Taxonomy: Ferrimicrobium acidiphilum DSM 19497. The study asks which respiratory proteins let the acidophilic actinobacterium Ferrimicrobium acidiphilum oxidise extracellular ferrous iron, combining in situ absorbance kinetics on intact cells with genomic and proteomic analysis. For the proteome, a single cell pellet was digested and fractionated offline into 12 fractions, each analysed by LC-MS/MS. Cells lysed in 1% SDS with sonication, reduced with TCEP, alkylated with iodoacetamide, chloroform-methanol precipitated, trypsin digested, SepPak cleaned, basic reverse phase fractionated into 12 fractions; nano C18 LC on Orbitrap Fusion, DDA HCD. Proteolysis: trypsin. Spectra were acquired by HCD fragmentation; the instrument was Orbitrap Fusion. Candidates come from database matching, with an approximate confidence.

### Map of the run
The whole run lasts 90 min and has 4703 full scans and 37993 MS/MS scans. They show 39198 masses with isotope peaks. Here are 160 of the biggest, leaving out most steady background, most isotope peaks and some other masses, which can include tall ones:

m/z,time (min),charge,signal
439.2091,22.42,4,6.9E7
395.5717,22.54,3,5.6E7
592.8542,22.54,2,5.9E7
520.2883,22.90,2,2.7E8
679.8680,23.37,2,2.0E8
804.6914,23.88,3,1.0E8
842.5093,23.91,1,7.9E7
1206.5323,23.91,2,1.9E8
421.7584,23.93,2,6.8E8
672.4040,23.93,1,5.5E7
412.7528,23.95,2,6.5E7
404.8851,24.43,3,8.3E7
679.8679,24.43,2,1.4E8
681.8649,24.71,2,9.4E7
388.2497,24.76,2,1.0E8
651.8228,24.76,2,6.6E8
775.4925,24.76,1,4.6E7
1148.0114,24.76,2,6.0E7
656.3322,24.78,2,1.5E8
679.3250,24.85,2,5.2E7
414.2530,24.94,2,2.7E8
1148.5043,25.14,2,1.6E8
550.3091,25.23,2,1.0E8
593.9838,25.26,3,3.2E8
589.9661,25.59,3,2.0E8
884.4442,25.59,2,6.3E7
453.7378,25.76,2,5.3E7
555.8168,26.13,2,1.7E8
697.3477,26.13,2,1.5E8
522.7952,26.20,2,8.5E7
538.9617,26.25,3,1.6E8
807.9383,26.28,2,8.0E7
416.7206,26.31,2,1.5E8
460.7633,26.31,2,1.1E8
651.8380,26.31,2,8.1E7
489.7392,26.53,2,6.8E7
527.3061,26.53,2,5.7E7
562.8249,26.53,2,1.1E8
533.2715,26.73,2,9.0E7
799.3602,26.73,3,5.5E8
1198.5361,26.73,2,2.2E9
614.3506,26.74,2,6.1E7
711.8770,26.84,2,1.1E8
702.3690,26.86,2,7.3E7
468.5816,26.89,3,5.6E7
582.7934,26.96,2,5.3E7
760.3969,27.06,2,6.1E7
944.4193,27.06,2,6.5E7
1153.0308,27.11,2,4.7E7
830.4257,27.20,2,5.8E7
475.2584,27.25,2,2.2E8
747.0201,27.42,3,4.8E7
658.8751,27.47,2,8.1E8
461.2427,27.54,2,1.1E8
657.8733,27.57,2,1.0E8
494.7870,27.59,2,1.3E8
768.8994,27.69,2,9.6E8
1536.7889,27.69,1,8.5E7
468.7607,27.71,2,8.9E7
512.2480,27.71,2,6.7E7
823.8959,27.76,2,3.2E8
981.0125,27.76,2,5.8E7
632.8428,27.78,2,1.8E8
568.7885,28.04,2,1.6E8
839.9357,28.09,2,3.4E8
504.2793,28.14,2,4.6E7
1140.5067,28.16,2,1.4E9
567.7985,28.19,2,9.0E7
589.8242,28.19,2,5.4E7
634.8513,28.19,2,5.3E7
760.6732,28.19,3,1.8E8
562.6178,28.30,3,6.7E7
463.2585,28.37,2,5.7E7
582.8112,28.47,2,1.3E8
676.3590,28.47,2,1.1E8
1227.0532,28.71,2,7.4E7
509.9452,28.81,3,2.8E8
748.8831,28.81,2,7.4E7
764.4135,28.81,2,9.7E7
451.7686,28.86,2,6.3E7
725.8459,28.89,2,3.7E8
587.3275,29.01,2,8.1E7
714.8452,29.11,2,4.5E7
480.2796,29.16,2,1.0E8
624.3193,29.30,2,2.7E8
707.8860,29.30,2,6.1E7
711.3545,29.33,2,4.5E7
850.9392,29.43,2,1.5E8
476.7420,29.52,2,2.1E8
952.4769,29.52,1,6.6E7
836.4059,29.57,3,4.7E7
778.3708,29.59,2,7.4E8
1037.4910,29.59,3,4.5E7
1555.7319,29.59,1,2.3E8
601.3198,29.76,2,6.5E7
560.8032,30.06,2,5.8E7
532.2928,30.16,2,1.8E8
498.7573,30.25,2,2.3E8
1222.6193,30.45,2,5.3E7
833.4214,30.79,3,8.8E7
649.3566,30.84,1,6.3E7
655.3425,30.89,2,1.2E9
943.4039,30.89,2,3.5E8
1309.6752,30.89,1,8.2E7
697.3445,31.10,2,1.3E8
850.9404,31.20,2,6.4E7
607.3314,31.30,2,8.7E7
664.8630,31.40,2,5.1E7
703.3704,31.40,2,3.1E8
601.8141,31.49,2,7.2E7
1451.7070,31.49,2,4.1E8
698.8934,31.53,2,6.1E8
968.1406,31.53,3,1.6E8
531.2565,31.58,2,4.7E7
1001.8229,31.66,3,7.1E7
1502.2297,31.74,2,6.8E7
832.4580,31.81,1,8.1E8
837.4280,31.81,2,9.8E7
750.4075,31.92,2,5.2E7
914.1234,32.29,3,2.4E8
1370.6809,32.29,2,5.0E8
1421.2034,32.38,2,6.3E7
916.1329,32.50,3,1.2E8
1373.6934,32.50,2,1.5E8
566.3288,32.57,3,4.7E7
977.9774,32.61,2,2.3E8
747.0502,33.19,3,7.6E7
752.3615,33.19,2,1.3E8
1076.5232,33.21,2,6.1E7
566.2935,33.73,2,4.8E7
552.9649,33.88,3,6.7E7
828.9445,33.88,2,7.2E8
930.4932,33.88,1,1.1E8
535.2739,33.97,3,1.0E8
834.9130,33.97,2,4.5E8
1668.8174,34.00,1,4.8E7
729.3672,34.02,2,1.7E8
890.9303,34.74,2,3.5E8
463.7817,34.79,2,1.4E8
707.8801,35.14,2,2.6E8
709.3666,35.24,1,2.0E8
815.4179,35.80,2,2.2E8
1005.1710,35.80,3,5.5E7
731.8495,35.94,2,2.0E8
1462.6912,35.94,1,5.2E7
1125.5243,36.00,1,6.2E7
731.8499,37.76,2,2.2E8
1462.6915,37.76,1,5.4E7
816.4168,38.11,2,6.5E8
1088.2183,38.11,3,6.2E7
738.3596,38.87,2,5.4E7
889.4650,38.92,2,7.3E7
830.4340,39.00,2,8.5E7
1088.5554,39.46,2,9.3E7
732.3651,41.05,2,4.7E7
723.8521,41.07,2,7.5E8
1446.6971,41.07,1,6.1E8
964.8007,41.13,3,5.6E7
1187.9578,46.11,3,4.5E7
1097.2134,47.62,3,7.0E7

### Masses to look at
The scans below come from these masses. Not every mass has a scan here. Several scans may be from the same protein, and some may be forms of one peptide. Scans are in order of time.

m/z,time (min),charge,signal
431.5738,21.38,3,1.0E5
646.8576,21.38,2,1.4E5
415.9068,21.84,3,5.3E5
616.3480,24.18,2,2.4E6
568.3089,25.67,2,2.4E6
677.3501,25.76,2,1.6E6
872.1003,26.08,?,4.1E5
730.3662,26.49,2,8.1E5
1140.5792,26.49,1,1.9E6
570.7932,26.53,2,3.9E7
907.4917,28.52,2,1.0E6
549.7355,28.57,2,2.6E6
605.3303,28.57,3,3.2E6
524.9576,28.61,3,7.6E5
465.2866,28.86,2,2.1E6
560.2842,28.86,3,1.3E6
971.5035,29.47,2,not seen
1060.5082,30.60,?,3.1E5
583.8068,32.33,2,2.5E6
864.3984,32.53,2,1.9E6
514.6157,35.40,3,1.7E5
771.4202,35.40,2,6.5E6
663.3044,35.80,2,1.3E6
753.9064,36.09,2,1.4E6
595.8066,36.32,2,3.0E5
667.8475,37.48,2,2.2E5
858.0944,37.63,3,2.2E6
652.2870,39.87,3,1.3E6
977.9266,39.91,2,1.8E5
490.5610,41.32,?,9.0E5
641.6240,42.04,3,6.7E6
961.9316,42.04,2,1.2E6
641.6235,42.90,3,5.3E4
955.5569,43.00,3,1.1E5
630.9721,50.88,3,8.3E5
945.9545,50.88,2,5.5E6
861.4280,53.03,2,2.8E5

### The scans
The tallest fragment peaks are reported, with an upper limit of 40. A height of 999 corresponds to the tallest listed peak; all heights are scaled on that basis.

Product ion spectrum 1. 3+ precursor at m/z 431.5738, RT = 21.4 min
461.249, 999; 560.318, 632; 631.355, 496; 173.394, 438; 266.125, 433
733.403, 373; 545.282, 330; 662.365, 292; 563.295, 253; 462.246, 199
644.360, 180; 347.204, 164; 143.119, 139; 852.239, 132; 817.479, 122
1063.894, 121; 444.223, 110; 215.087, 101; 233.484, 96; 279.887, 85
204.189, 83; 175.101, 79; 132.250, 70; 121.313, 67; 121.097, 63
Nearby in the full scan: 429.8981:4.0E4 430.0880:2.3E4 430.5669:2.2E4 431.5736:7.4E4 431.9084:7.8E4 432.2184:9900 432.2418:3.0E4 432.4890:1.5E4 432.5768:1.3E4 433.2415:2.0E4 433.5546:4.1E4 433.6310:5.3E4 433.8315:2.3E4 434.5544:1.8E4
Assignment: HQPLSVAVNATR
Match confidence: 0.99
Protein: Transport permease protein (drrB, A0A0D8FX84)
Peak annotations:
ion	m/z
b(2)	266.125
y(3)	347.204
y(4)-NH3	444.223
y(4)	461.249
b(5)-H2O	545.282
y(5)	560.318
b(5)	563.295
y(6)	631.355
b(6)-H2O	644.360
b(6)	662.365
b(7)	733.403

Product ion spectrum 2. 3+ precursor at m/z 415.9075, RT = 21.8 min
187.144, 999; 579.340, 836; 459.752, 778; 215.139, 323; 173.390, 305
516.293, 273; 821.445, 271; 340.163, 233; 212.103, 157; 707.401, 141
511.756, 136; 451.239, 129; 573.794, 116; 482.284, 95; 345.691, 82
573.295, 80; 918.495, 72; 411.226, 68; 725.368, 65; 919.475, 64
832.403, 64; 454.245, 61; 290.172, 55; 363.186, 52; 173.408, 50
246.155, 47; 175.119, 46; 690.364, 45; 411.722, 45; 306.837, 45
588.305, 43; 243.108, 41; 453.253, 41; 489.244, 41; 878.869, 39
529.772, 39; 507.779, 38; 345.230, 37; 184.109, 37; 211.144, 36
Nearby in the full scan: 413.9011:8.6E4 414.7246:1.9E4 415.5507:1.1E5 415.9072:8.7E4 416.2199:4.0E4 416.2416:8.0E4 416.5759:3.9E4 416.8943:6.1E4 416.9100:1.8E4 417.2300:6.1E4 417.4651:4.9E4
Assignment: TILPNQPHVAR
Match confidence: 0.99
Protein: Putative glutamine synthetase 2 (glnA2, A0A0D8FVH3)
Peak annotations:
ion	m/z
y(1)	175.119
internal-PN-CO	184.109
a(2)	187.144
internal-LP	211.144
internal-PN	212.103
b(2)	215.139
internal-NQ	243.108
y(2)	246.155
y(5)^2	290.172
y(8)^3	306.837
internal-PNQ	340.163
y(3)	345.230
y(6)-NH3^2	345.691
y(7)^2	411.226
y(8)-NH3^2	451.239
y(8)^2	459.752
y(4)	482.284
y(9)-NH3^2	507.779
y(9)^2	516.293
y(5)	579.340
y(6)-NH3	690.364
y(6)	707.401
y(7)	821.445
y(8)	918.495

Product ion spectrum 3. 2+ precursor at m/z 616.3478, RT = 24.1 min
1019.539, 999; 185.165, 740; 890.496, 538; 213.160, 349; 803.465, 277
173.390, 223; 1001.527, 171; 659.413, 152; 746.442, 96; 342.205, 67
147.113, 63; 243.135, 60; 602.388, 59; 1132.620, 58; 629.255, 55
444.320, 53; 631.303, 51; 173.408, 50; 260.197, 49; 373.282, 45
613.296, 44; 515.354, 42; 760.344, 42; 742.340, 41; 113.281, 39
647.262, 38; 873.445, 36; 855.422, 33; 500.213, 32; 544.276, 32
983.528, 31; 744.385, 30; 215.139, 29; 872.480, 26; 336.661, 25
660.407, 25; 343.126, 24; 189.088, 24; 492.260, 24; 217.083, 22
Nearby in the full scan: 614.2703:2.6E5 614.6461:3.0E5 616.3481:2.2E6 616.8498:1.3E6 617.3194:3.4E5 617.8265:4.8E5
Assignment: VIESGSGSAALIK
Match confidence: 0.99
Protein: GMP synthase [glutamine-hydrolyzing] (guaA, A0A0D8FXT2)
Peak annotations:
ion	m/z
y(1)	147.113
a(2)	185.165
internal-ES-CO	189.088
b(2)	213.160
internal-IE-CO	215.139
internal-ES	217.083
internal-IE	243.135
y(2)	260.197
b(3)	342.205
y(3)	373.282
y(4)	444.320
y(5)	515.354
y(6)	602.388
y(7)	659.413
y(8)	746.442
y(9)	803.465
y(10)-H2O	872.480
y(10)	890.496
y(11)-H2O	1001.527
y(11)	1019.539
y(12)	1132.620

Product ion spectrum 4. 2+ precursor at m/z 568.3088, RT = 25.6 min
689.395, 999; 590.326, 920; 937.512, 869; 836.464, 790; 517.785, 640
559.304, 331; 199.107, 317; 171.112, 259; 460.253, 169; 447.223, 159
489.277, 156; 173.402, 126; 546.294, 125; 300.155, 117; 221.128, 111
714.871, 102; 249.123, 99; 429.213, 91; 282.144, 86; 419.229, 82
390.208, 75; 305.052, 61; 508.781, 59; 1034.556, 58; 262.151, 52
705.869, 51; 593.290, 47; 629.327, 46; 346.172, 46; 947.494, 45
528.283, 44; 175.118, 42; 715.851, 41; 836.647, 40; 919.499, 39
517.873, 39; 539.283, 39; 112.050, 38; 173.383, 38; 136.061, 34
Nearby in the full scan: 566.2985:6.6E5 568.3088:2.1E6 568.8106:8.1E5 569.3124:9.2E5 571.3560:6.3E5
Assignment: TPTFVTVQSR
Match confidence: 0.99
Protein: SpoVT-AbrB domain-containing protein (FEAC_06610, A0A0D8FYM9)
Peak annotations:
ion	m/z
a(2)	171.112
y(1)	175.118
b(2)	199.107
internal-TF-CO	221.128
internal-TF	249.123
y(2)	262.151
b(3)-H2O	282.144
b(3)	300.155
y(3)	390.208
a(4)	419.229
b(4)-H2O	429.213
b(4)	447.223
y(8)-H2O^2	460.253
y(4)	489.277
y(9)-H2O^2	508.781
y(9)^2	517.785
b(5)-H2O	528.283
b(5)	546.294
p-H2O^2	559.304
y(5)	590.326
b(6)-H2O	629.327
y(6)	689.395
y(7)	836.464
y(8)-H2O	919.499
y(8)	937.512
y(9)	1034.556

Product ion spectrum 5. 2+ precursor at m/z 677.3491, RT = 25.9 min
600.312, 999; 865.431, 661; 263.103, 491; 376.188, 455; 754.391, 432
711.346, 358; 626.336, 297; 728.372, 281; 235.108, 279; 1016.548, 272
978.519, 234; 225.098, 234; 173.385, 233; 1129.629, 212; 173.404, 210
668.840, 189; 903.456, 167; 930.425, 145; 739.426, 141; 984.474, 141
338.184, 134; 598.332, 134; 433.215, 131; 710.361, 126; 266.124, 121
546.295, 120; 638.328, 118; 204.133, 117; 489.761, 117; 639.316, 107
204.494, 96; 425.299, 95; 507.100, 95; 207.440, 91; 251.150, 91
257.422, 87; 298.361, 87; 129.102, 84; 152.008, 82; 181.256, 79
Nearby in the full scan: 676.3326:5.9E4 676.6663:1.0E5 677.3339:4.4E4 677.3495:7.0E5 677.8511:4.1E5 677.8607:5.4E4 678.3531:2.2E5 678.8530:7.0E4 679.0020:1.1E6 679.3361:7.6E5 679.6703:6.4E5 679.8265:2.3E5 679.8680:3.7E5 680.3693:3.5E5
Assignment: DFLLHQPNANGK
Match confidence: 0.99
Protein: Carboxymethylenebutenolidase (clcD2, A0A0D8FRK6)
Peak annotations:
ion	m/z
y(1)-H2O	129.102
y(2)	204.133
a(2)	235.108
internal-LH	251.150
b(2)	263.103
internal-HQ	266.124
b(3)	376.188
y(8)^2	433.215
y(9)^2	489.761
y(6)	600.312
b(5)	626.336
p-NH3^2	668.840
y(7)-NH3	711.346
y(7)	728.372
b(6)	754.391
y(8)	865.431
y(9)	978.519

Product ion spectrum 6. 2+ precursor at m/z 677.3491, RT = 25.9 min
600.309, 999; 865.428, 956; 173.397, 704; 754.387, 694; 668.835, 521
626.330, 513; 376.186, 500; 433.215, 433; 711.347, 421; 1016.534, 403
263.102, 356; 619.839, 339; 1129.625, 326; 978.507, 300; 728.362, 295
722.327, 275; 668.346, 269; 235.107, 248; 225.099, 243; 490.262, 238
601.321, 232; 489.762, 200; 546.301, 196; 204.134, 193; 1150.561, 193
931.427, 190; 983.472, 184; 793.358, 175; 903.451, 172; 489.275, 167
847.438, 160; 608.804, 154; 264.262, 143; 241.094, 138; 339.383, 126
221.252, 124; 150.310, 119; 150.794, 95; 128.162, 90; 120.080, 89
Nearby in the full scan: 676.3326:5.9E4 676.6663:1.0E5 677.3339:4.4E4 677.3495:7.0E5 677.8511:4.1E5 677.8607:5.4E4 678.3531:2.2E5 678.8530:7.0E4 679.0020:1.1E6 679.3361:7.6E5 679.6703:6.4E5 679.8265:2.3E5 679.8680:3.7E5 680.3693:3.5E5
Same precursor as scan 5 and at about the same time. Recurring here: that scan's b(6), y(2), y(6), y(7), y(8), y(8)^2, y(9) and y(9)^2.
Assignment: DFLLHQPNANGK
Match confidence: 0.99
Protein: Carboxymethylenebutenolidase (clcD2, A0A0D8FRK6)
Peak annotations:
ion	m/z
immonium F	120.080
y(2)	204.134
a(2)	235.107
b(2)	263.102
b(3)	376.186
y(8)^2	433.215
b(4)	489.275
y(9)^2	489.762
y(9)^2 isotope	490.262
y(10)^2	546.301
y(6)	600.309
y(11)^2	619.839
b(5)	626.330
p-H2O^2	668.346
p-NH3^2	668.835
y(7)-NH3	711.347
y(7)	728.362
b(6)	754.387
y(8)	865.428
y(9)	978.507
b(10)	1150.561

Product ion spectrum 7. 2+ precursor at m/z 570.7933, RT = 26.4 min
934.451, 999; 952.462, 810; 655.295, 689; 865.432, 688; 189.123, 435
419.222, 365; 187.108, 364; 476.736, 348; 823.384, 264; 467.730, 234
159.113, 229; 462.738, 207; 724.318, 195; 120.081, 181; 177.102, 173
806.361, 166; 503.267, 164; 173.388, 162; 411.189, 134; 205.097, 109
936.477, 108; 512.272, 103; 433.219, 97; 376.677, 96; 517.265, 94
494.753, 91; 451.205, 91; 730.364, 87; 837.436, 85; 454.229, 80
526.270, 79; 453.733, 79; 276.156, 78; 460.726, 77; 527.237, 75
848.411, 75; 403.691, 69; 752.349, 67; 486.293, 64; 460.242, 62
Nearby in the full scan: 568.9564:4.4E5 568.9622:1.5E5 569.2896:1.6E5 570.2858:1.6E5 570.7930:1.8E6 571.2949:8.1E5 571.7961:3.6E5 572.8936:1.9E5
Assignment: GFANHQPLSVA
Match confidence: 0.99
Protein: Transport permease protein (drrB, A0A0D8FX84)
Peak annotations:
ion	m/z
immonium F	120.081
internal-SV-CO	159.113
a(2)	177.102
internal-SV	187.108
y(2)	189.123
b(2)	205.097
y(3)	276.156
b(7)^2	376.677
b(8)^2	433.219
internal-ANHQ	451.205
b(9)-H2O^2	467.730
b(9)^2	476.736
y(5)	486.293
b(10)-H2O^2	517.265
b(10)^2	526.270
b(5)	527.237
b(6)	655.295
b(7)	752.349
a(8)	837.436
b(8)-NH3	848.411
b(8)	865.432
b(9)-H2O	934.451
b(9)	952.462

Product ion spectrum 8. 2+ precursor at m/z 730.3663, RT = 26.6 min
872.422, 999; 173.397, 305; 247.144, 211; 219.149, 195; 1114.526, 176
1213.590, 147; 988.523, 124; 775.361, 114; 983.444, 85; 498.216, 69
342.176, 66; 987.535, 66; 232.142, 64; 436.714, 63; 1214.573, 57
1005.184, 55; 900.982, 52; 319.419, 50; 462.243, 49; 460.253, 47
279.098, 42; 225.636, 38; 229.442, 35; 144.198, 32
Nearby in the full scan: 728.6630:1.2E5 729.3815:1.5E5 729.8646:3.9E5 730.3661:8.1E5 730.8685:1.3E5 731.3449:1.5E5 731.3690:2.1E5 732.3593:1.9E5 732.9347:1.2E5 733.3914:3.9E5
Assignment: FVVNQPPSESPMK
Match confidence: 0.99
Protein: Carboxymethylenebutenolidase (clcD2, A0A0D8FRK6)
Peak annotations:
ion	m/z
a(2)	219.149
b(2)	247.144
internal-VNQ	342.176
y(8)^2	436.714
b(4)	460.253
y(4)	462.243
y(7)	775.361
y(8)	872.422
y(9)-NH3	983.444
y(10)	1114.526
y(11)	1213.590

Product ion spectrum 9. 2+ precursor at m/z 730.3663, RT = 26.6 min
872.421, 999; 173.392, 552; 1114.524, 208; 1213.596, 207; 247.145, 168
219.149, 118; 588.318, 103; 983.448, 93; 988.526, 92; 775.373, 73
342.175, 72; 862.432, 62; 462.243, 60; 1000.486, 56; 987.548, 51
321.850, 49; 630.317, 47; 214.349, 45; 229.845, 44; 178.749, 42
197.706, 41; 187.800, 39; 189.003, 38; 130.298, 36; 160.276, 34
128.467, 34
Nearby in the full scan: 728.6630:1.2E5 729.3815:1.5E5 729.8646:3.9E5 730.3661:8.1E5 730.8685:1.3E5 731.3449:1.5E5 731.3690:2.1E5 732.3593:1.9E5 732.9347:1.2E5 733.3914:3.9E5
The same precursor as scan 8 and at about the same time. The peaks in common include scan 8's b(2), y(4), y(7), y(8), y(10) and y(11).
Assignment: FVVNQPPSESPMK
Match confidence: 0.99
Protein: Carboxymethylenebutenolidase (clcD2, A0A0D8FRK6)
Peak annotations:
ion	m/z
a(2)	219.149
b(2)	247.145
y(4)	462.243
b(5)	588.318
y(7)	775.373
y(8)	872.421
y(9)-NH3	983.448
y(9)	1000.486
y(10)	1114.524
y(11)	1213.596

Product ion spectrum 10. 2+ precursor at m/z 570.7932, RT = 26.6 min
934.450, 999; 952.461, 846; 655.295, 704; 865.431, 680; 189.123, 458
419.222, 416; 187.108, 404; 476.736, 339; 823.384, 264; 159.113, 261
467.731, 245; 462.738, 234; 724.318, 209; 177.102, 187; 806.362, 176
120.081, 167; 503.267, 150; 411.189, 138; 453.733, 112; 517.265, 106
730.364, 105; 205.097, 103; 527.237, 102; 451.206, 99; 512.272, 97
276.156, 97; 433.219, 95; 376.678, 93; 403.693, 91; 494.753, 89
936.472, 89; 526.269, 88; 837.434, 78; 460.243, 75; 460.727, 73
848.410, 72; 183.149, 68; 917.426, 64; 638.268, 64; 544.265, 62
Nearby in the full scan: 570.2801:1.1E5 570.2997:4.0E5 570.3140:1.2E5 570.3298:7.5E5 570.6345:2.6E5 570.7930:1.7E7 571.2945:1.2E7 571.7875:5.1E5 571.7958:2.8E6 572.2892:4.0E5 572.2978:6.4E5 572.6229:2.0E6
The same precursor as scan 7 and at about the same time. The peaks in common include scan 7's b(7)^2, b(8), b(8)^2, b(9), b(9)^2, b(10)^2, y(2) and y(3).
Assignment: GFANHQPLSVA
Match confidence: 0.99
Protein: Transport permease protein (drrB, A0A0D8FX84)
Peak annotations:
ion	m/z
immonium F	120.081
internal-SV-CO	159.113
a(2)	177.102
internal-SV	187.108
y(2)	189.123
b(2)	205.097
y(3)	276.156
b(7)^2	376.678
b(8)^2	433.219
internal-ANHQ	451.206
b(9)-H2O^2	467.731
b(9)^2	476.736
b(10)-H2O^2	517.265
b(10)^2	526.269
b(5)	527.237
b(6)-NH3	638.268
b(6)	655.295
a(8)	837.434
b(8)-NH3	848.410
b(8)	865.431
b(9)-H2O	934.450
b(9)	952.461

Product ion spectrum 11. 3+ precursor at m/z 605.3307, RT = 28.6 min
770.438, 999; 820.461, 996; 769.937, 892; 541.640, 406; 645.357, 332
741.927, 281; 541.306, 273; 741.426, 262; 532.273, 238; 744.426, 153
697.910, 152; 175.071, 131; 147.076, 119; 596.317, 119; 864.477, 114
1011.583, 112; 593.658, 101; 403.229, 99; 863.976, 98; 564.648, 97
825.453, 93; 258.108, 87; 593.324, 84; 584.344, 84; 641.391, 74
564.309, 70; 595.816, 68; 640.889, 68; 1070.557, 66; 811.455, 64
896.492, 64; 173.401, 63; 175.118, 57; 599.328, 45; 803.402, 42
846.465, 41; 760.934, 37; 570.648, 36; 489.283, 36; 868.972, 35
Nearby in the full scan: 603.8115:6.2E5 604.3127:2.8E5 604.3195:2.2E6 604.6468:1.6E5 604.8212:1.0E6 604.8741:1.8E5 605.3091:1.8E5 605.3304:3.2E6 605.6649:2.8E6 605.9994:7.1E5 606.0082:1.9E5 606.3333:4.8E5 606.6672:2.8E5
Assignment: SSTGSNLRPAVVLEVER
Match confidence: 0.99
Protein: Chromosome-partitioning protein Spo0J (spo0C, A0A0D8FU15)
Peak annotations:
ion	m/z
a(2)	147.076
b(2)	175.071
y(1)	175.118
b(3)-H2O	258.108
y(3)	403.229
y(4)	532.273
y(10)^2	584.344
p-H2O^3	599.328
y(11)^2	640.889
y(11)^2 isotope	641.391
y(5)	645.357
y(12)^2	697.910
y(13)^2	741.426
y(13)^2 isotope	741.927
y(6)	744.426
y(14)-H2O^2	760.934
y(14)^2	769.937
y(14)^2 isotope	770.438
b(8)	803.402
y(15)-H2O^2	811.455
y(15)^2	820.461
y(16)^2	863.976
y(16)^2 isotope	864.477
y(9)	1011.583
b(11)	1070.557

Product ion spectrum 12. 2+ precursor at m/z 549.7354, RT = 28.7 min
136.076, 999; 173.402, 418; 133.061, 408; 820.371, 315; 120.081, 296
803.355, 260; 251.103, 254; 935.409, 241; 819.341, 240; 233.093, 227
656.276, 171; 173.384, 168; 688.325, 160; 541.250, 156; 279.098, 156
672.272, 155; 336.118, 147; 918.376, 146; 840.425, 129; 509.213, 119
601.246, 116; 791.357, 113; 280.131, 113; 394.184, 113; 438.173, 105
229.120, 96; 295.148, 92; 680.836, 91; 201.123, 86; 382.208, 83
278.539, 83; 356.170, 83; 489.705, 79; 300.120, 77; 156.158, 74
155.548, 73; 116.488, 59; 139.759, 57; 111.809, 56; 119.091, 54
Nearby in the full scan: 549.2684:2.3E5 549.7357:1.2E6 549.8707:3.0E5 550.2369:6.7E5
Assignment: YDGAGHAFFN
Match confidence: 0.99
Protein: Carboxymethylenebutenolidase (clcD2, A0A0D8FRK6)
Peak annotations:
ion	m/z
immonium F	120.081
y(1)	133.061
immonium Y	136.076
a(2)	251.103
b(2)	279.098
y(2)	280.131
b(3)	336.118
internal-HAF	356.170
b(7)	672.272
b(8)	819.341
y(8)	820.371
y(9)-NH3	918.376

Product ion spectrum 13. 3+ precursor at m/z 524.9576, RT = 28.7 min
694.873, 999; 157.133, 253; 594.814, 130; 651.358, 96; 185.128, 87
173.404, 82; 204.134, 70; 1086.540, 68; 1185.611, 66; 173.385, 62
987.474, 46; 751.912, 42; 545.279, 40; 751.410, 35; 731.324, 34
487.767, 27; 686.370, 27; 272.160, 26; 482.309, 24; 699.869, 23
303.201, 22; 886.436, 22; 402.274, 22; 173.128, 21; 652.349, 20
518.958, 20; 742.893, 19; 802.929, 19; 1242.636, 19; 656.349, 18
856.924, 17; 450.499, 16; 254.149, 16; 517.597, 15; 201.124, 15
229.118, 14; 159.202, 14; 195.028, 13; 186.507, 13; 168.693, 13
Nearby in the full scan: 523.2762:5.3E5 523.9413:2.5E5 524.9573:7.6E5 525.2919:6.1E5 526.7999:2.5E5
Assignment: ALSLVN(deam)REASEVVGK
Match confidence: 0.98
Protein: Large ribosomal subunit protein uL22 (rplV, A0A0D8FYR1)
Peak annotations:
ion	m/z
a(2)	157.133
internal-LS-CO	173.128
b(2)	185.128
internal-LS	201.124
y(2)	204.134
internal-EV	229.118
b(3)-H2O	254.149
b(3)	272.160
y(3)	303.201
y(4)	402.274
y(9)^2	487.767
p-H2O^3	518.958
y(10)^2	545.279
y(11)^2	594.814
y(12)^2	651.358
y(13)^2	694.873
y(14)-NH3^2	742.893
y(14)^2	751.410
y(14)^2 isotope	751.912

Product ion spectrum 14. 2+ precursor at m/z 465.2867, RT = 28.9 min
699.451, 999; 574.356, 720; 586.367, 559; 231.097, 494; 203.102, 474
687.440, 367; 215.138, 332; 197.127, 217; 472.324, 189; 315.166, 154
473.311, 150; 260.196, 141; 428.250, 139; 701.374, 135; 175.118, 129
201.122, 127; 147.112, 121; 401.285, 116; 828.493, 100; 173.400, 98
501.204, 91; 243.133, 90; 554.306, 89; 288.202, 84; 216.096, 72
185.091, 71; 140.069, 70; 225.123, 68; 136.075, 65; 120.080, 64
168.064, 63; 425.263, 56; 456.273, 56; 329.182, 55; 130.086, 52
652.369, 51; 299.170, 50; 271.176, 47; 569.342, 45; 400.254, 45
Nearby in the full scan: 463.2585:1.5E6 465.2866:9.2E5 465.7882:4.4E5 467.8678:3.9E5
Assignment: ELITNVIK
Match confidence: 0.99
Protein: Redox sensor histidine kinase response regulator DevS (devS, A0A0D8FXT4)
Peak annotations:
ion	m/z
y(1)-NH3	130.086
y(1)	147.112
a(2)	215.138
b(2)-H2O	225.123
b(2)	243.133
y(2)	260.196
internal-TNV	315.166
internal-ITN	329.182
internal-ITNV	428.250
y(4)	473.311
y(5)	574.356
b(6)-H2O	652.369
y(6)	687.440
Probably mixed in: TELNAILR, charge 2, m/z 465.27; its peaks: y(1) 175.118, b(2) 231.097, y(2) 288.202, y(3) 401.285, y(4) 472.324, y(5) 586.367, y(6) 699.451, y(7) 828.493

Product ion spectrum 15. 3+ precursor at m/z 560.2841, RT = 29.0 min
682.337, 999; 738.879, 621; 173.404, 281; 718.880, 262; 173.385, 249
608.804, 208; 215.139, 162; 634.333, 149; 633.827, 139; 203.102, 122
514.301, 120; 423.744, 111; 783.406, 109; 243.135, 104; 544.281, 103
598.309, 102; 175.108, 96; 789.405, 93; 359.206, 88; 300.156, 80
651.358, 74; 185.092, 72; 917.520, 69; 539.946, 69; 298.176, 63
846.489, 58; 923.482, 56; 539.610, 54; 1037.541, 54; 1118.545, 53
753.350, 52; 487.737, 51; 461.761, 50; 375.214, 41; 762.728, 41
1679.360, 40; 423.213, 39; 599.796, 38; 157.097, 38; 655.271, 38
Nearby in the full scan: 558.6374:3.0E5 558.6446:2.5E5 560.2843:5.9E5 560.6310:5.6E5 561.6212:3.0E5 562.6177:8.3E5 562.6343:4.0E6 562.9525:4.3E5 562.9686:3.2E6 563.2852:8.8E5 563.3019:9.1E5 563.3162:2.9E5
Assignment: TTIFELEASRGDSPR
Match confidence: 0.99
Protein: Redox sensor histidine kinase response regulator DevS (devS, A0A0D8FXT4)
Peak annotations:
ion	m/z
a(2)	175.108
b(2)-H2O	185.092
b(2)	203.102
internal-TI	215.139
internal-EL	243.135
b(3)-H2O	298.176
y(3)	359.206
y(8)^2	423.213
y(9)^2	487.737
y(10)^2	544.281
y(11)-H2O^2	599.796
y(11)^2	608.804
y(12)^2	682.337
y(13)^2	738.879
y(14)^2	789.405

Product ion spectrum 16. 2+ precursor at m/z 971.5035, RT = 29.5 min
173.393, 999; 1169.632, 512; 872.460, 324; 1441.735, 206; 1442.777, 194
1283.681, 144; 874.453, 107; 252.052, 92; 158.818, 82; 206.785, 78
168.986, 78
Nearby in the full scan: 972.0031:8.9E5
Assignment: TALSQGTNPTVAADNLVNR
Match confidence: 0.60
Alternative assignments: other (0.40)
Protein: Lipoprotein LpqB (FEAC_15560, A0A0D8FWJ0), if the peptide is right
Peak annotations:
ion	m/z
y(8)	872.460
y(11)	1169.632
y(12)	1283.681
y(14)	1441.735

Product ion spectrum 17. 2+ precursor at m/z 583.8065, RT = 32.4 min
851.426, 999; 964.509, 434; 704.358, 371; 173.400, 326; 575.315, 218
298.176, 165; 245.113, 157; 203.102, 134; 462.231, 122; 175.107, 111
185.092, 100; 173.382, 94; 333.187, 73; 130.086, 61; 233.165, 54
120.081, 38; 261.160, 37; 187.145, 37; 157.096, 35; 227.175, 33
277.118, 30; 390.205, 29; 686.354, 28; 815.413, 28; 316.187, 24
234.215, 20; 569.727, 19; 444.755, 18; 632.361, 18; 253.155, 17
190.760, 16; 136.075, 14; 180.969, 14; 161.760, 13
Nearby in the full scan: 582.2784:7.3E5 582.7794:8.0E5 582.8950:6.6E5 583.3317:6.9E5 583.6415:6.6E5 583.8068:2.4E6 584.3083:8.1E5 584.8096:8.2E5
Assignment: TTIFELEASR
Match confidence: 0.99
Protein: Redox sensor histidine kinase response regulator DevS (devS, A0A0D8FXT4)
Peak annotations:
ion	m/z
immonium F	120.081
a(2)	175.107
b(2)-H2O	185.092
b(2)	203.102
internal-IF-CO	233.165
internal-IF	261.160
internal-FE	277.118
b(3)-H2O	298.176
b(3)	316.187
y(3)	333.187
internal-IFE	390.205
y(4)	462.231
y(5)	575.315
y(6)	704.358
y(7)	851.426
y(8)	964.509

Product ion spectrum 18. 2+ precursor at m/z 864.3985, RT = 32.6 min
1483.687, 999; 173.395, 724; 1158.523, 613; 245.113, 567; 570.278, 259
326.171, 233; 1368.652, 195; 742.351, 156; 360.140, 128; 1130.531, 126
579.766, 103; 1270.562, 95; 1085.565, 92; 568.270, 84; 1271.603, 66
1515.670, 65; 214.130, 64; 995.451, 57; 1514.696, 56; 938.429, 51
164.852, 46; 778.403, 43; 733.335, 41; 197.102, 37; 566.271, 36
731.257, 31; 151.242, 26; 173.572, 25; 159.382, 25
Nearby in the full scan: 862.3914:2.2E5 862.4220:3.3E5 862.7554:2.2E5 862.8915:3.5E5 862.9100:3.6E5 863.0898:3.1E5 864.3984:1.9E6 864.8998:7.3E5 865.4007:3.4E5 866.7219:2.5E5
Assignment: GRPPC(cam)PLC(cam)GYPLDPE
Match confidence: 0.99
Protein: Uncharacterized protein (FEAC_20850, A0A0D8FSH9)
Peak annotations:
ion	m/z
b(2)-NH3	197.102
b(2)	214.130
y(2)	245.113
internal-PLD	326.171
y(3)	360.140
b(5)	568.270
y(5)	570.278
b(10)^2	579.766
y(6)	733.335
b(13)^2	742.351
b(7)	778.403
b(8)	938.429
b(9)	995.451
a(10)	1130.531
b(10)	1158.523
b(12)	1368.652
b(13)	1483.687
y(13)	1514.696

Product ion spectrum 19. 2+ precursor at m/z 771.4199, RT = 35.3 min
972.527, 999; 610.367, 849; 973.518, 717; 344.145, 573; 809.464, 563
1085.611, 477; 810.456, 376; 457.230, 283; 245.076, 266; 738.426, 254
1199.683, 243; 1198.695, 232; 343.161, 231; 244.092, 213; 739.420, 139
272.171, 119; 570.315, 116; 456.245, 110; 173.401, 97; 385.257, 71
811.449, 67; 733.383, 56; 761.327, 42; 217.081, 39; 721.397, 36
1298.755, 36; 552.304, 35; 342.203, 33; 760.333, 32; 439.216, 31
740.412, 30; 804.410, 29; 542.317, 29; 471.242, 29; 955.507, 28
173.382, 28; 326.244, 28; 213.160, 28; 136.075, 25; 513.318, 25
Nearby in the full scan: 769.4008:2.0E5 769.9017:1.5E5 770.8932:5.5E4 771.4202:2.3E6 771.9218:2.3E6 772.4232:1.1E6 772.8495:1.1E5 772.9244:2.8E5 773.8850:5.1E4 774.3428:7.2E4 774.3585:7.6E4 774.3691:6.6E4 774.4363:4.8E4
Assignment: DQ(deam)VLLYAQPGALPR
Match confidence: 0.95
Protein: Thioredoxin (trxC, A0A0D8FYM1)
Peak annotations:
ion	m/z
immonium Y	136.075
internal-VL	213.160
a(2)	217.081
b(2)	245.076
y(2)	272.171
internal-VLL	326.244
internal-Q(deam)VL	342.203
b(3)	344.145
y(3)	385.257
b(4)-H2O	439.216
b(4)	457.230
y(5)	513.318
a(5)	542.317
b(5)-H2O	552.304
b(5)	570.315
y(6)	610.367
y(7)-NH3	721.397
b(6)	733.383
y(7)	738.426
b(7)	804.410
y(8)	809.464
y(9)-NH3	955.507
y(9)	972.527
y(10)	1085.611
y(11)	1198.695

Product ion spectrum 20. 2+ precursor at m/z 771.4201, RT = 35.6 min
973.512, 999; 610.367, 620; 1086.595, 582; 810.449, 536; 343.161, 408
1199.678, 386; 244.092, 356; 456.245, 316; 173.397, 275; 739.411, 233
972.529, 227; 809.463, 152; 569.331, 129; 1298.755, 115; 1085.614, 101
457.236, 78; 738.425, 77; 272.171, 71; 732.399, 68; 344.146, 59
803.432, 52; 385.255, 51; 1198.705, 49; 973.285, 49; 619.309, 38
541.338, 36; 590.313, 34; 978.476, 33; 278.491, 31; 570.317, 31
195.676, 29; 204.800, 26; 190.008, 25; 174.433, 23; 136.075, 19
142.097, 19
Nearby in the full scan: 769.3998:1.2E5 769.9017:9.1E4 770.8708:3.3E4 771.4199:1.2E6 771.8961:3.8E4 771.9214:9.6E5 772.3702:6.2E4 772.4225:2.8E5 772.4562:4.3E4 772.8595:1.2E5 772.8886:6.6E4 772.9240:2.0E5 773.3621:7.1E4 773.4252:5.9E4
Same precursor as scan 19 and at about the same time. A modification may sit on another residue here, which would move the fragments between the two sites. The peaks in common include that scan's y(2), y(3) and y(6).
Assignment: DQVLLYAQ(deam)PGALPR
Match confidence: 0.99
Protein: Thioredoxin (trxC, A0A0D8FYM1)
Peak annotations:
ion	m/z
immonium Y	136.075
b(2)	244.092
y(2)	272.171
b(3)	343.161
y(3)	385.255
b(4)	456.245
a(5)	541.338
b(5)	569.331
y(6)	610.367
b(6)	732.399
y(7)	739.411
b(7)	803.432
y(8)	810.449
y(9)	973.512
y(10)	1086.595
y(11)	1199.678
y(12)	1298.755

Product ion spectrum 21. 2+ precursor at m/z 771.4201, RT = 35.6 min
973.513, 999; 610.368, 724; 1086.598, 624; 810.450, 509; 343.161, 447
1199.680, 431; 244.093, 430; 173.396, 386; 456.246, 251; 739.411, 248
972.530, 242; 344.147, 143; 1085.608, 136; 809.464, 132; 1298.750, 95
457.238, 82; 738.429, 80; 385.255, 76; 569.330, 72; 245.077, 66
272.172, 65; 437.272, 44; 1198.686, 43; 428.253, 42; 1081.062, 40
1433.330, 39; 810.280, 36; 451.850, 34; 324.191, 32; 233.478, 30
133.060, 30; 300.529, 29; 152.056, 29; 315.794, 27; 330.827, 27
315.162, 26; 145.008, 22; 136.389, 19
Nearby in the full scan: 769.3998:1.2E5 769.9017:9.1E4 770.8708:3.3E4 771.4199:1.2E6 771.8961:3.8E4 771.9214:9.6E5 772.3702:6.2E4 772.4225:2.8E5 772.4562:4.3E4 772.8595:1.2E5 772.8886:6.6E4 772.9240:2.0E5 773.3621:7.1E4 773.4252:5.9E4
Same precursor as scan 20 and at about the same time. Recurring here: that scan's y(3), y(6), y(7), y(8), y(9), y(10), y(11) and y(12).
Assignment: DQVLLYAQ(deam)PGALPR
Match confidence: 0.99
Protein: Thioredoxin (trxC, A0A0D8FYM1)
Peak annotations:
ion	m/z
b(2)	244.093
y(2)	272.172
b(3)	343.161
y(3)	385.255
a(4)	428.253
b(4)	456.246
b(5)	569.330
y(6)	610.368
y(7)	739.411
y(8)	810.450
y(9)	973.513
y(10)	1086.598
y(11)	1199.680
y(12)	1298.750

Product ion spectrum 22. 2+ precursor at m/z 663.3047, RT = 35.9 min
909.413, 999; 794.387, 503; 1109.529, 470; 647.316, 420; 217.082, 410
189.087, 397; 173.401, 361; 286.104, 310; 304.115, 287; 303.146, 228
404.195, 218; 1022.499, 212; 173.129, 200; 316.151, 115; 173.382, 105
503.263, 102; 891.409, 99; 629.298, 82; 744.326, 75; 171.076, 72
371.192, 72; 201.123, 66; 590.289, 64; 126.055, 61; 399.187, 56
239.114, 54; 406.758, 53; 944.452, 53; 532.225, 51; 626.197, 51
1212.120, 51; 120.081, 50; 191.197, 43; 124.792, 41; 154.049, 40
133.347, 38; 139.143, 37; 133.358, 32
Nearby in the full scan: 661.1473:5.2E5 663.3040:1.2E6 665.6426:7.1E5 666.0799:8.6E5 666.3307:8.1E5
Assignment: SESIDFGSVTHF
Match confidence: 0.99
Protein: Uncharacterized protein (FEAC_20850, A0A0D8FSH9)
Peak annotations:
ion	m/z
immonium F	120.081
internal-SI-CO	173.129
a(2)	189.087
internal-SI	201.123
b(2)	217.082
internal-TH	239.114
b(3)-H2O	286.104
y(2)	303.146
b(3)	304.115
internal-SID	316.151
b(4)-H2O	399.187
y(3)	404.195
y(4)	503.263
b(5)	532.225
y(5)	590.289
y(6)	647.316
y(7)	794.387
y(8)-H2O	891.409
y(8)	909.413
y(9)	1022.499
y(10)	1109.529

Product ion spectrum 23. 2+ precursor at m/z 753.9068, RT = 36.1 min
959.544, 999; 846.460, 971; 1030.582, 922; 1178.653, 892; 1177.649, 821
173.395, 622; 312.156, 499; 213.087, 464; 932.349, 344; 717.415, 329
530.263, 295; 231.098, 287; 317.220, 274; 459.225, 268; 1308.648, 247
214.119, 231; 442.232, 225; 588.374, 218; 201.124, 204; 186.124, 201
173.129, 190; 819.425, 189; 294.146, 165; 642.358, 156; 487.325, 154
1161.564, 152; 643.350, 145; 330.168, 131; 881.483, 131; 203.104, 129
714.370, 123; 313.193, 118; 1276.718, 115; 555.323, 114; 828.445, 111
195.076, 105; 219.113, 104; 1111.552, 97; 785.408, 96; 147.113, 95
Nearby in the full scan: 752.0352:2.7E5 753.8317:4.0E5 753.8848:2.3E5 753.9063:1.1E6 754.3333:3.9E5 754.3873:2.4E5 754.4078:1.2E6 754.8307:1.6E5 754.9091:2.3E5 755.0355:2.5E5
Assignment: ETVFALEETGIAVK
Match confidence: 0.99
Protein: Putative glutamine synthetase 2 (glnA2, A0A0D8FVH3)
Peak annotations:
ion	m/z
y(1)	147.113
internal-TV-CO	173.129
internal-TV	201.124
a(2)	203.104
b(2)-H2O	213.087
internal-FA	219.113
b(2)	231.098
b(3)-H2O	312.156
y(3)	317.220
b(3)	330.168
b(4)-H2O	459.225
y(5)	487.325
b(5)-H2O	530.263
y(6)	588.374
b(6)-H2O	643.350
y(7)	717.415
y(8)-H2O	828.445
y(8)	846.460
y(9)	959.544
y(10)	1030.582
y(11)	1177.649
y(11) isotope	1178.653
y(12)	1276.718

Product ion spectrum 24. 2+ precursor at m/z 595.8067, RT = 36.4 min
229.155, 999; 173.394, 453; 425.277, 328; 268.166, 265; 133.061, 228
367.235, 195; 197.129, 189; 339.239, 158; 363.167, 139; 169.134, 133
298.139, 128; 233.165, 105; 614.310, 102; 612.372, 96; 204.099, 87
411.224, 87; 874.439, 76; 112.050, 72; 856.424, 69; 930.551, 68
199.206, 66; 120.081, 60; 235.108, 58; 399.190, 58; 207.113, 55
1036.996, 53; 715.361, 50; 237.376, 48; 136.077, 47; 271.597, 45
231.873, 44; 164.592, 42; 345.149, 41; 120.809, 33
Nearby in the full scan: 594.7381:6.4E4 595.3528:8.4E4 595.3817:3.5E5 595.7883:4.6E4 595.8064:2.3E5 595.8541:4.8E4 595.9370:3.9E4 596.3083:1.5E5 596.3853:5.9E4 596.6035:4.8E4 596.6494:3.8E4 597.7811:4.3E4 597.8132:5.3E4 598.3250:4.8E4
Assignment: SFQITPAELAN
Match confidence: 0.99
Protein: Putative glutamine synthetase 2 (glnA2, A0A0D8FVH3)
Peak annotations:
ion	m/z
immonium F	120.081
y(1)	133.061
y(2)	204.099
a(2)	207.113
b(2)	235.108
b(3)	363.167
y(6)	614.310
y(7)	715.361
b(8)-H2O	856.424
b(8)	874.439

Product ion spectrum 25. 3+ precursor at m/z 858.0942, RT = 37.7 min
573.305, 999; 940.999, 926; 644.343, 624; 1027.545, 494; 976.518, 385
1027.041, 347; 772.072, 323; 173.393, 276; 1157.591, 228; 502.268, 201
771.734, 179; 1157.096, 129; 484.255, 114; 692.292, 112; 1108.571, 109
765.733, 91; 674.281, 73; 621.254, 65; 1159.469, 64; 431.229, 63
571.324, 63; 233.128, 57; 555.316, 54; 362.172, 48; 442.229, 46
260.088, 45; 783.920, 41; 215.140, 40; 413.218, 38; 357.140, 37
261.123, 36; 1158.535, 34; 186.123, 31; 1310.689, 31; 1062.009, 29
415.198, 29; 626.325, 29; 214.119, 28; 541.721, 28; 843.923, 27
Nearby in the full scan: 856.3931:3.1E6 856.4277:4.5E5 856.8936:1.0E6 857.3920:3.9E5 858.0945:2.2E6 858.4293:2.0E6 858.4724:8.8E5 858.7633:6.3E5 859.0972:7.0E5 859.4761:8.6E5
Assignment: SGDPYTAPAFARPLAEEIDEPLGR
Match confidence: 0.90
Protein: 6-aminohexanoate-cyclic-dimer hydrolase (nylA1, A0A0D8FVF4)
Peak annotations:
ion	m/z
b(3)	260.088
b(4)	357.140
internal-PYT	362.172
y(5)	571.324
b(6)	621.254
b(7)-H2O	674.281
b(7)	692.292
y(21)^3	771.734
y(21)^3 isotope	772.072
y(17)^2	940.999
y(18)^2	976.518
y(19)^2	1027.041
y(19)^2 isotope	1027.545
y(20)^2	1108.571
y(21)^2	1157.096
y(21)^2 isotope	1157.591

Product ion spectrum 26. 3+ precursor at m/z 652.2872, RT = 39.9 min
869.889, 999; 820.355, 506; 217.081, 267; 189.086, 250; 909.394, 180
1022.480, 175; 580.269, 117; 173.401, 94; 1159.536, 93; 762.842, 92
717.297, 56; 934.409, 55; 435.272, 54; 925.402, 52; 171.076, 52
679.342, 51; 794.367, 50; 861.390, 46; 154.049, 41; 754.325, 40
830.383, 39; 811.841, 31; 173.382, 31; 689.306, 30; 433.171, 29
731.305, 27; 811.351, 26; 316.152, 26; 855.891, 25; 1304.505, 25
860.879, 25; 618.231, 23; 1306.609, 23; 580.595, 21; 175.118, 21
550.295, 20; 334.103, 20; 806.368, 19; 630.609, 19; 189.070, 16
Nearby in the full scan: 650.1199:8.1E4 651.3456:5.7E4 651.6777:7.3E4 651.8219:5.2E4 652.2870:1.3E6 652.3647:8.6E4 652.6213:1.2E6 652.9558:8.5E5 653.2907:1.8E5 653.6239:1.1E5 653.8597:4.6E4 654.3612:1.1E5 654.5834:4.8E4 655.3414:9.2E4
Assignment: SEVDW(diox)FHIDDEDFLR
Match confidence: 0.90
Protein: Uncharacterized protein (FEAC_21220, A0A0D8FS95)
Peak annotations:
ion	m/z
y(1)	175.118
a(2)	189.086
b(2)	217.081
b(3)	316.152
internal-DW(diox)	334.103
internal-VDW(diox)	433.171
y(3)	435.272
y(4)	550.295
y(9)^2	580.269
internal-DW(diox)FH	618.231
y(5)	679.342
y(11)-NH3^2	754.325
y(11)^2	762.842
y(6)	794.367
y(12)-H2O^2	811.351
y(12)-NH3^2	811.841
y(12)^2	820.355
y(13)-H2O^2	860.879
y(13)^2	869.889
y(7)	909.394
y(14)-H2O^2	925.402
y(14)^2	934.409
y(8)	1022.480
y(9)	1159.536
y(10)	1306.609

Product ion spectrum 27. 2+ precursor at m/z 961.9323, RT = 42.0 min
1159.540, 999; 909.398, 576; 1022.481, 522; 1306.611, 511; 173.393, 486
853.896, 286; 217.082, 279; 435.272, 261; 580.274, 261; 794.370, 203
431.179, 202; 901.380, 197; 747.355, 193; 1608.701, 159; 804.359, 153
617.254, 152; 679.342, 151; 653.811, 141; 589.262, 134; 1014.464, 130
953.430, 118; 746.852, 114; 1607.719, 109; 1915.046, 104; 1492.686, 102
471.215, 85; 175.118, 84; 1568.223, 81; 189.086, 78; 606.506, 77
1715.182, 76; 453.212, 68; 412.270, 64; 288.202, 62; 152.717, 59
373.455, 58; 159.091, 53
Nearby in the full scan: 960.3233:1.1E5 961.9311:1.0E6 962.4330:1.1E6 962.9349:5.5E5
Against scan 26, the neutral mass is about 31.99 Da lighter. Shared peaks include scan 26's y(3), y(5), y(6), y(7), y(8), y(9), y(9)^2 and y(10). Moved by the same mass, divided by the ion's charge: scan 26's y(11)^2 to 746.852, y(12)^2 to 804.359, y(13)^2 to 853.896.
Assignment: SEVDWFHIDDEDFLR
Match confidence: 0.99
Protein: Uncharacterized protein (FEAC_21220, A0A0D8FS95)
Peak annotations:
ion	m/z
immonium W	159.091
y(1)	175.118
a(2)	189.086
b(2)	217.082
y(2)	288.202
b(4)	431.179
y(3)	435.272
internal-WFH	471.215
y(9)^2	580.274
a(5)	589.262
b(5)	617.254
y(10)^2	653.811
y(5)	679.342
y(11)^2	746.852
y(11)^2 isotope	747.355
y(6)	794.370
y(12)^2	804.359
y(13)^2	853.896
b(7)	901.380
y(7)	909.398
p-NH3^2	953.430
b(8)	1014.464
y(8)	1022.481
y(9)	1159.540
y(10)	1306.611
y(11)	1492.686
y(12)	1607.719

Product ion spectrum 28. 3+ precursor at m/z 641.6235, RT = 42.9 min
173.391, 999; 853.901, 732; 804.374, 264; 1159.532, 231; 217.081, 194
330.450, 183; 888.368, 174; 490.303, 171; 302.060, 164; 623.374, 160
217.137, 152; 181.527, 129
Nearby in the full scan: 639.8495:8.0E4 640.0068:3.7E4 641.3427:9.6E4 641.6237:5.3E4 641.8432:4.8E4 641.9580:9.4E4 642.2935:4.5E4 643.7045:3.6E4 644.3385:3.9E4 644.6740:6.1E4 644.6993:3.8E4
The same neutral mass as scan 27, at another charge. The peaks in common include that scan's b(2), y(9), y(12)^2 and y(13)^2.
Assignment: SEVDWFHIDDEDFLR
Match confidence: 0.60
Alternative assignments: other (0.40)
Protein: Uncharacterized protein (FEAC_21220, A0A0D8FS95), if the peptide is right
Peak annotations:
ion	m/z
b(2)	217.081
y(12)^2	804.374
y(13)^2	853.901
y(9)	1159.532

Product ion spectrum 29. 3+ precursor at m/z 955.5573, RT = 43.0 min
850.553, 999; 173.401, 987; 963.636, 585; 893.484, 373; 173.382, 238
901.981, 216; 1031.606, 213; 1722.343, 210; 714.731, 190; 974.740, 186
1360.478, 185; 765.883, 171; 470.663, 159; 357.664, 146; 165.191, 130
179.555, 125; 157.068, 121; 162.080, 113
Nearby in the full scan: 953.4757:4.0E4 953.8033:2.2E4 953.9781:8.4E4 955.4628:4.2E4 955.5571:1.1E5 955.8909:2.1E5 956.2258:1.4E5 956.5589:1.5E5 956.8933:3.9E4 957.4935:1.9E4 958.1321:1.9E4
Assignment: VIIAGAGGAAHLPGMIASNTVLPVIGVPIR
Match confidence: 0.60
Alternative assignments: other (0.40)
Protein: N5-carboxyaminoimidazole ribonucleotide mutase (purE, A0A0D8FWX7), if the peptide is right
Peak annotations:
ion	m/z
y(8)	850.553
b(20)-NH3^2	893.484
b(20)^2	901.981
y(9)	963.636
b(12)	1031.606

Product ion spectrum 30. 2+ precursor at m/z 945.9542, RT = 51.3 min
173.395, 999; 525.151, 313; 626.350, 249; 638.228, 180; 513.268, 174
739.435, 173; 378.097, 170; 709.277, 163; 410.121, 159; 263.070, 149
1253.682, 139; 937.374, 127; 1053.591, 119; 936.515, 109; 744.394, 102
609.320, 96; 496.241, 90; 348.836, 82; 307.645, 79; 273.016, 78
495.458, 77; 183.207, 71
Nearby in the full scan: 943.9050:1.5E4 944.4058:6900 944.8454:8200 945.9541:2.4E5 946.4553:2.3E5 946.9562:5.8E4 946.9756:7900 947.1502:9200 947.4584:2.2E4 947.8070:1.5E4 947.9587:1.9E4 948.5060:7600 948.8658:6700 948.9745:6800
Assignment: QALAEIISQVEALDM(ox)DE
Match confidence: 0.99
Protein: Thioredoxin (trxC, A0A0D8FYM1)
Peak annotations:
ion	m/z
internal-DM(ox)	263.070
internal-DM(ox)D	378.097
y(3)	410.121
b(5)-NH3	496.241
b(5)	513.268
y(4)	525.151
b(6)-NH3	609.320
b(6)	626.350
y(5)	638.228
y(6)	709.277
b(7)	739.435
b(9)-H2O	936.515
y(8)	937.374
b(10)	1053.591
b(12)	1253.682

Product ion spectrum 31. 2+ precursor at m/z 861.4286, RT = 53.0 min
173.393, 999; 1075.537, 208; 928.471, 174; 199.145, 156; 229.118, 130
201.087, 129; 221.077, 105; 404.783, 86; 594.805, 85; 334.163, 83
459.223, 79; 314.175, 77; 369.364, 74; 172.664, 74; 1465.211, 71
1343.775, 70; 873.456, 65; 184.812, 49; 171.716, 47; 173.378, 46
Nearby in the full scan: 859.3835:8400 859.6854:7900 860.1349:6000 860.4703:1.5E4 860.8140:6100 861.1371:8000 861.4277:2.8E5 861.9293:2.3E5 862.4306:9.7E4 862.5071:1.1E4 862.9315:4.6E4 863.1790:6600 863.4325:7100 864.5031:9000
Assignment: VVVSEGIDEFLAELDS
Match confidence: 0.90
Protein: SpoVT-AbrB domain-containing protein (FEAC_06610, A0A0D8FYM9)
Peak annotations:
ion	m/z
b(2)	199.145
y(2)	221.077
internal-LAE	314.175
y(3)	334.163
b(9)	928.471
b(10)	1075.537

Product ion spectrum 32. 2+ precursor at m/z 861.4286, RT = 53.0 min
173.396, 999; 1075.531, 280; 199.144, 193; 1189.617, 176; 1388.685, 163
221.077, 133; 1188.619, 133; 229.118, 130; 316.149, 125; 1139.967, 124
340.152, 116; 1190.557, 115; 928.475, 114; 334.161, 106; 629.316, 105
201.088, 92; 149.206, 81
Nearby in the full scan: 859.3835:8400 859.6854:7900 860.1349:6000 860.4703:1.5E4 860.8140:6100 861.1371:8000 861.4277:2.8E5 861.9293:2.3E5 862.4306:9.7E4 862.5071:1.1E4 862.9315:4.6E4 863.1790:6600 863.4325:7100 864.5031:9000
Same precursor as scan 31 and at about the same time. Shared peaks include scan 31's b(2), b(9), b(10), y(2) and y(3).
Assignment: VVVSEGIDEFLAELDS
Match confidence: 0.90
Protein: SpoVT-AbrB domain-containing protein (FEAC_06610, A0A0D8FYM9)
Peak annotations:
ion	m/z
b(2)	199.144
internal-AE	201.088
y(2)	221.077
internal-ID	229.118
y(3)-H2O	316.149
y(3)	334.161
y(6)-H2O	629.316
b(9)	928.475
b(10)	1075.531
b(11)	1188.619
b(11) isotope	1189.617
y(11)-H2O	1190.557
b(13)	1388.685

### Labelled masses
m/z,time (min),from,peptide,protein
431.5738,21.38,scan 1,HQPLSVAVNATR,drrB
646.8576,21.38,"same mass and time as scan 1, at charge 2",HQPLSVAVNATR,drrB
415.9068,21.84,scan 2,TILPNQPHVAR,glnA2
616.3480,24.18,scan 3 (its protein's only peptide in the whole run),VIESGSGSAALIK,guaA (rests on one peptide)
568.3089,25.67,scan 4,TPTFVTVQSR,SpoVT-AbrB domain-containing protein (A0A0D8FYM9)
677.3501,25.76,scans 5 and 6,DFLLHQPNANGK,clcD2
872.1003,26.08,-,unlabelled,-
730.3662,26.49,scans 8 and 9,FVVNQPPSESPMK,clcD2
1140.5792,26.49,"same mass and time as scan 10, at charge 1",GFANHQPLSVA,drrB
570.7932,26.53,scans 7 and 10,GFANHQPLSVA,drrB
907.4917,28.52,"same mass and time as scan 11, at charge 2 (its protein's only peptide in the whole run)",SSTGSNLRPAVVLEVER,spo0C (rests on one peptide)
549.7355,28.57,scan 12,YDGAGHAFFN,clcD2
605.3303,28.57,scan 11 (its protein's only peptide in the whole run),SSTGSNLRPAVVLEVER,spo0C (rests on one peptide)
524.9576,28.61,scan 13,ALSLVN(deam)REASEVVGK,rplV
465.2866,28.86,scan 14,ELITNVIK,devS
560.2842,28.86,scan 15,TTIFELEASRGDSPR,devS
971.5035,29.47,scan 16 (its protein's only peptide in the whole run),TALSQGTNPTVAADNLVNR (uncertain),"Lipoprotein LpqB (A0A0D8FWJ0), if the peptide is right (rests on one peptide)"
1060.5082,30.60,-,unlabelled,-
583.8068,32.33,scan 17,TTIFELEASR,devS
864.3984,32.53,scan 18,GRPPC(cam)PLC(cam)GYPLDPE,Uncharacterized protein (A0A0D8FSH9)
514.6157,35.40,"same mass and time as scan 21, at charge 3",DQVLLYAQ(deam)PGALPR,trxC
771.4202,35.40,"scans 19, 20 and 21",DQVLLYAQ(deam)PGALPR,trxC
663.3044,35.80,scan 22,SESIDFGSVTHF,Uncharacterized protein (A0A0D8FSH9)
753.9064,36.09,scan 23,ETVFALEETGIAVK,glnA2
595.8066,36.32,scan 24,SFQITPAELAN,glnA2
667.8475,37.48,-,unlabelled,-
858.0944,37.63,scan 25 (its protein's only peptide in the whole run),SGDPYTAPAFARPLAEEIDEPLGR,nylA1 (rests on one peptide)
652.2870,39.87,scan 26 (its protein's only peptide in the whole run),SEVDW(diox)FHIDDEDFLR,Uncharacterized protein (A0A0D8FS95) (rests on one peptide)
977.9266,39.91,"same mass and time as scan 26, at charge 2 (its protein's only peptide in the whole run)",SEVDW(diox)FHIDDEDFLR,Uncharacterized protein (A0A0D8FS95) (rests on one peptide)
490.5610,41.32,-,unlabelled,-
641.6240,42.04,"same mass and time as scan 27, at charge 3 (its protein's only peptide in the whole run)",SEVDWFHIDDEDFLR,Uncharacterized protein (A0A0D8FS95) (rests on one peptide)
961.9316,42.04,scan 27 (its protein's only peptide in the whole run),SEVDWFHIDDEDFLR,Uncharacterized protein (A0A0D8FS95) (rests on one peptide)
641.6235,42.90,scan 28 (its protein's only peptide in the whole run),SEVDWFHIDDEDFLR (uncertain),"Uncharacterized protein (A0A0D8FS95), if the peptide is right (rests on one peptide)"
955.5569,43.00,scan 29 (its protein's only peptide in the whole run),VIIAGAGGAAHLPGMIASNTVLPVIGVPIR (uncertain),"purE, if the peptide is right (rests on one peptide)"
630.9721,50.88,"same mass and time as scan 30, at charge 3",QALAEIISQVEALDM(ox)DE,trxC
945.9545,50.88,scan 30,QALAEIISQVEALDM(ox)DE,trxC
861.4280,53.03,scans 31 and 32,VVVSEGIDEFLAELDS,SpoVT-AbrB domain-containing protein (A0A0D8FYM9)

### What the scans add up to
- Scans 1, 7 and 10: 2 peptides of Transport permease protein (drrB, A0A0D8FX84). These scans cover residues 217-232 of its 278 residues.
- Scans 2, 23 and 24: 3 peptides of Putative glutamine synthetase 2 (glnA2, A0A0D8FVH3). These scans cover residues 39-49, 83-93 and 167-180 of its 443 residues.
- Scans 4, 31 and 32: 2 peptides of SpoVT-AbrB domain-containing protein (FEAC_06610, A0A0D8FYM9). These scans cover residues 4-13 and 80-95 of its 95 residues.
- Scans 5, 6, 8, 9 and 12: 3 peptides of Carboxymethylenebutenolidase (clcD2, A0A0D8FRK6). These scans cover residues 106-117, 149-161 and 211-220 of its 248 residues.
- Scans 14, 15 and 17: 3 peptides of Redox sensor histidine kinase response regulator DevS (devS, A0A0D8FXT4). These scans cover residues 232-246 and 290-297 of its 367 residues.
- Scans 18 and 22: 2 peptides of Uncharacterized protein (FEAC_20850, A0A0D8FSH9). These scans cover residues 2-13 and 136-150 of its 165 residues.
- Scans 19, 20, 21 and 30: 2 peptides of Thioredoxin (trxC, A0A0D8FYM1). These scans cover residues 80-110 of its 123 residues.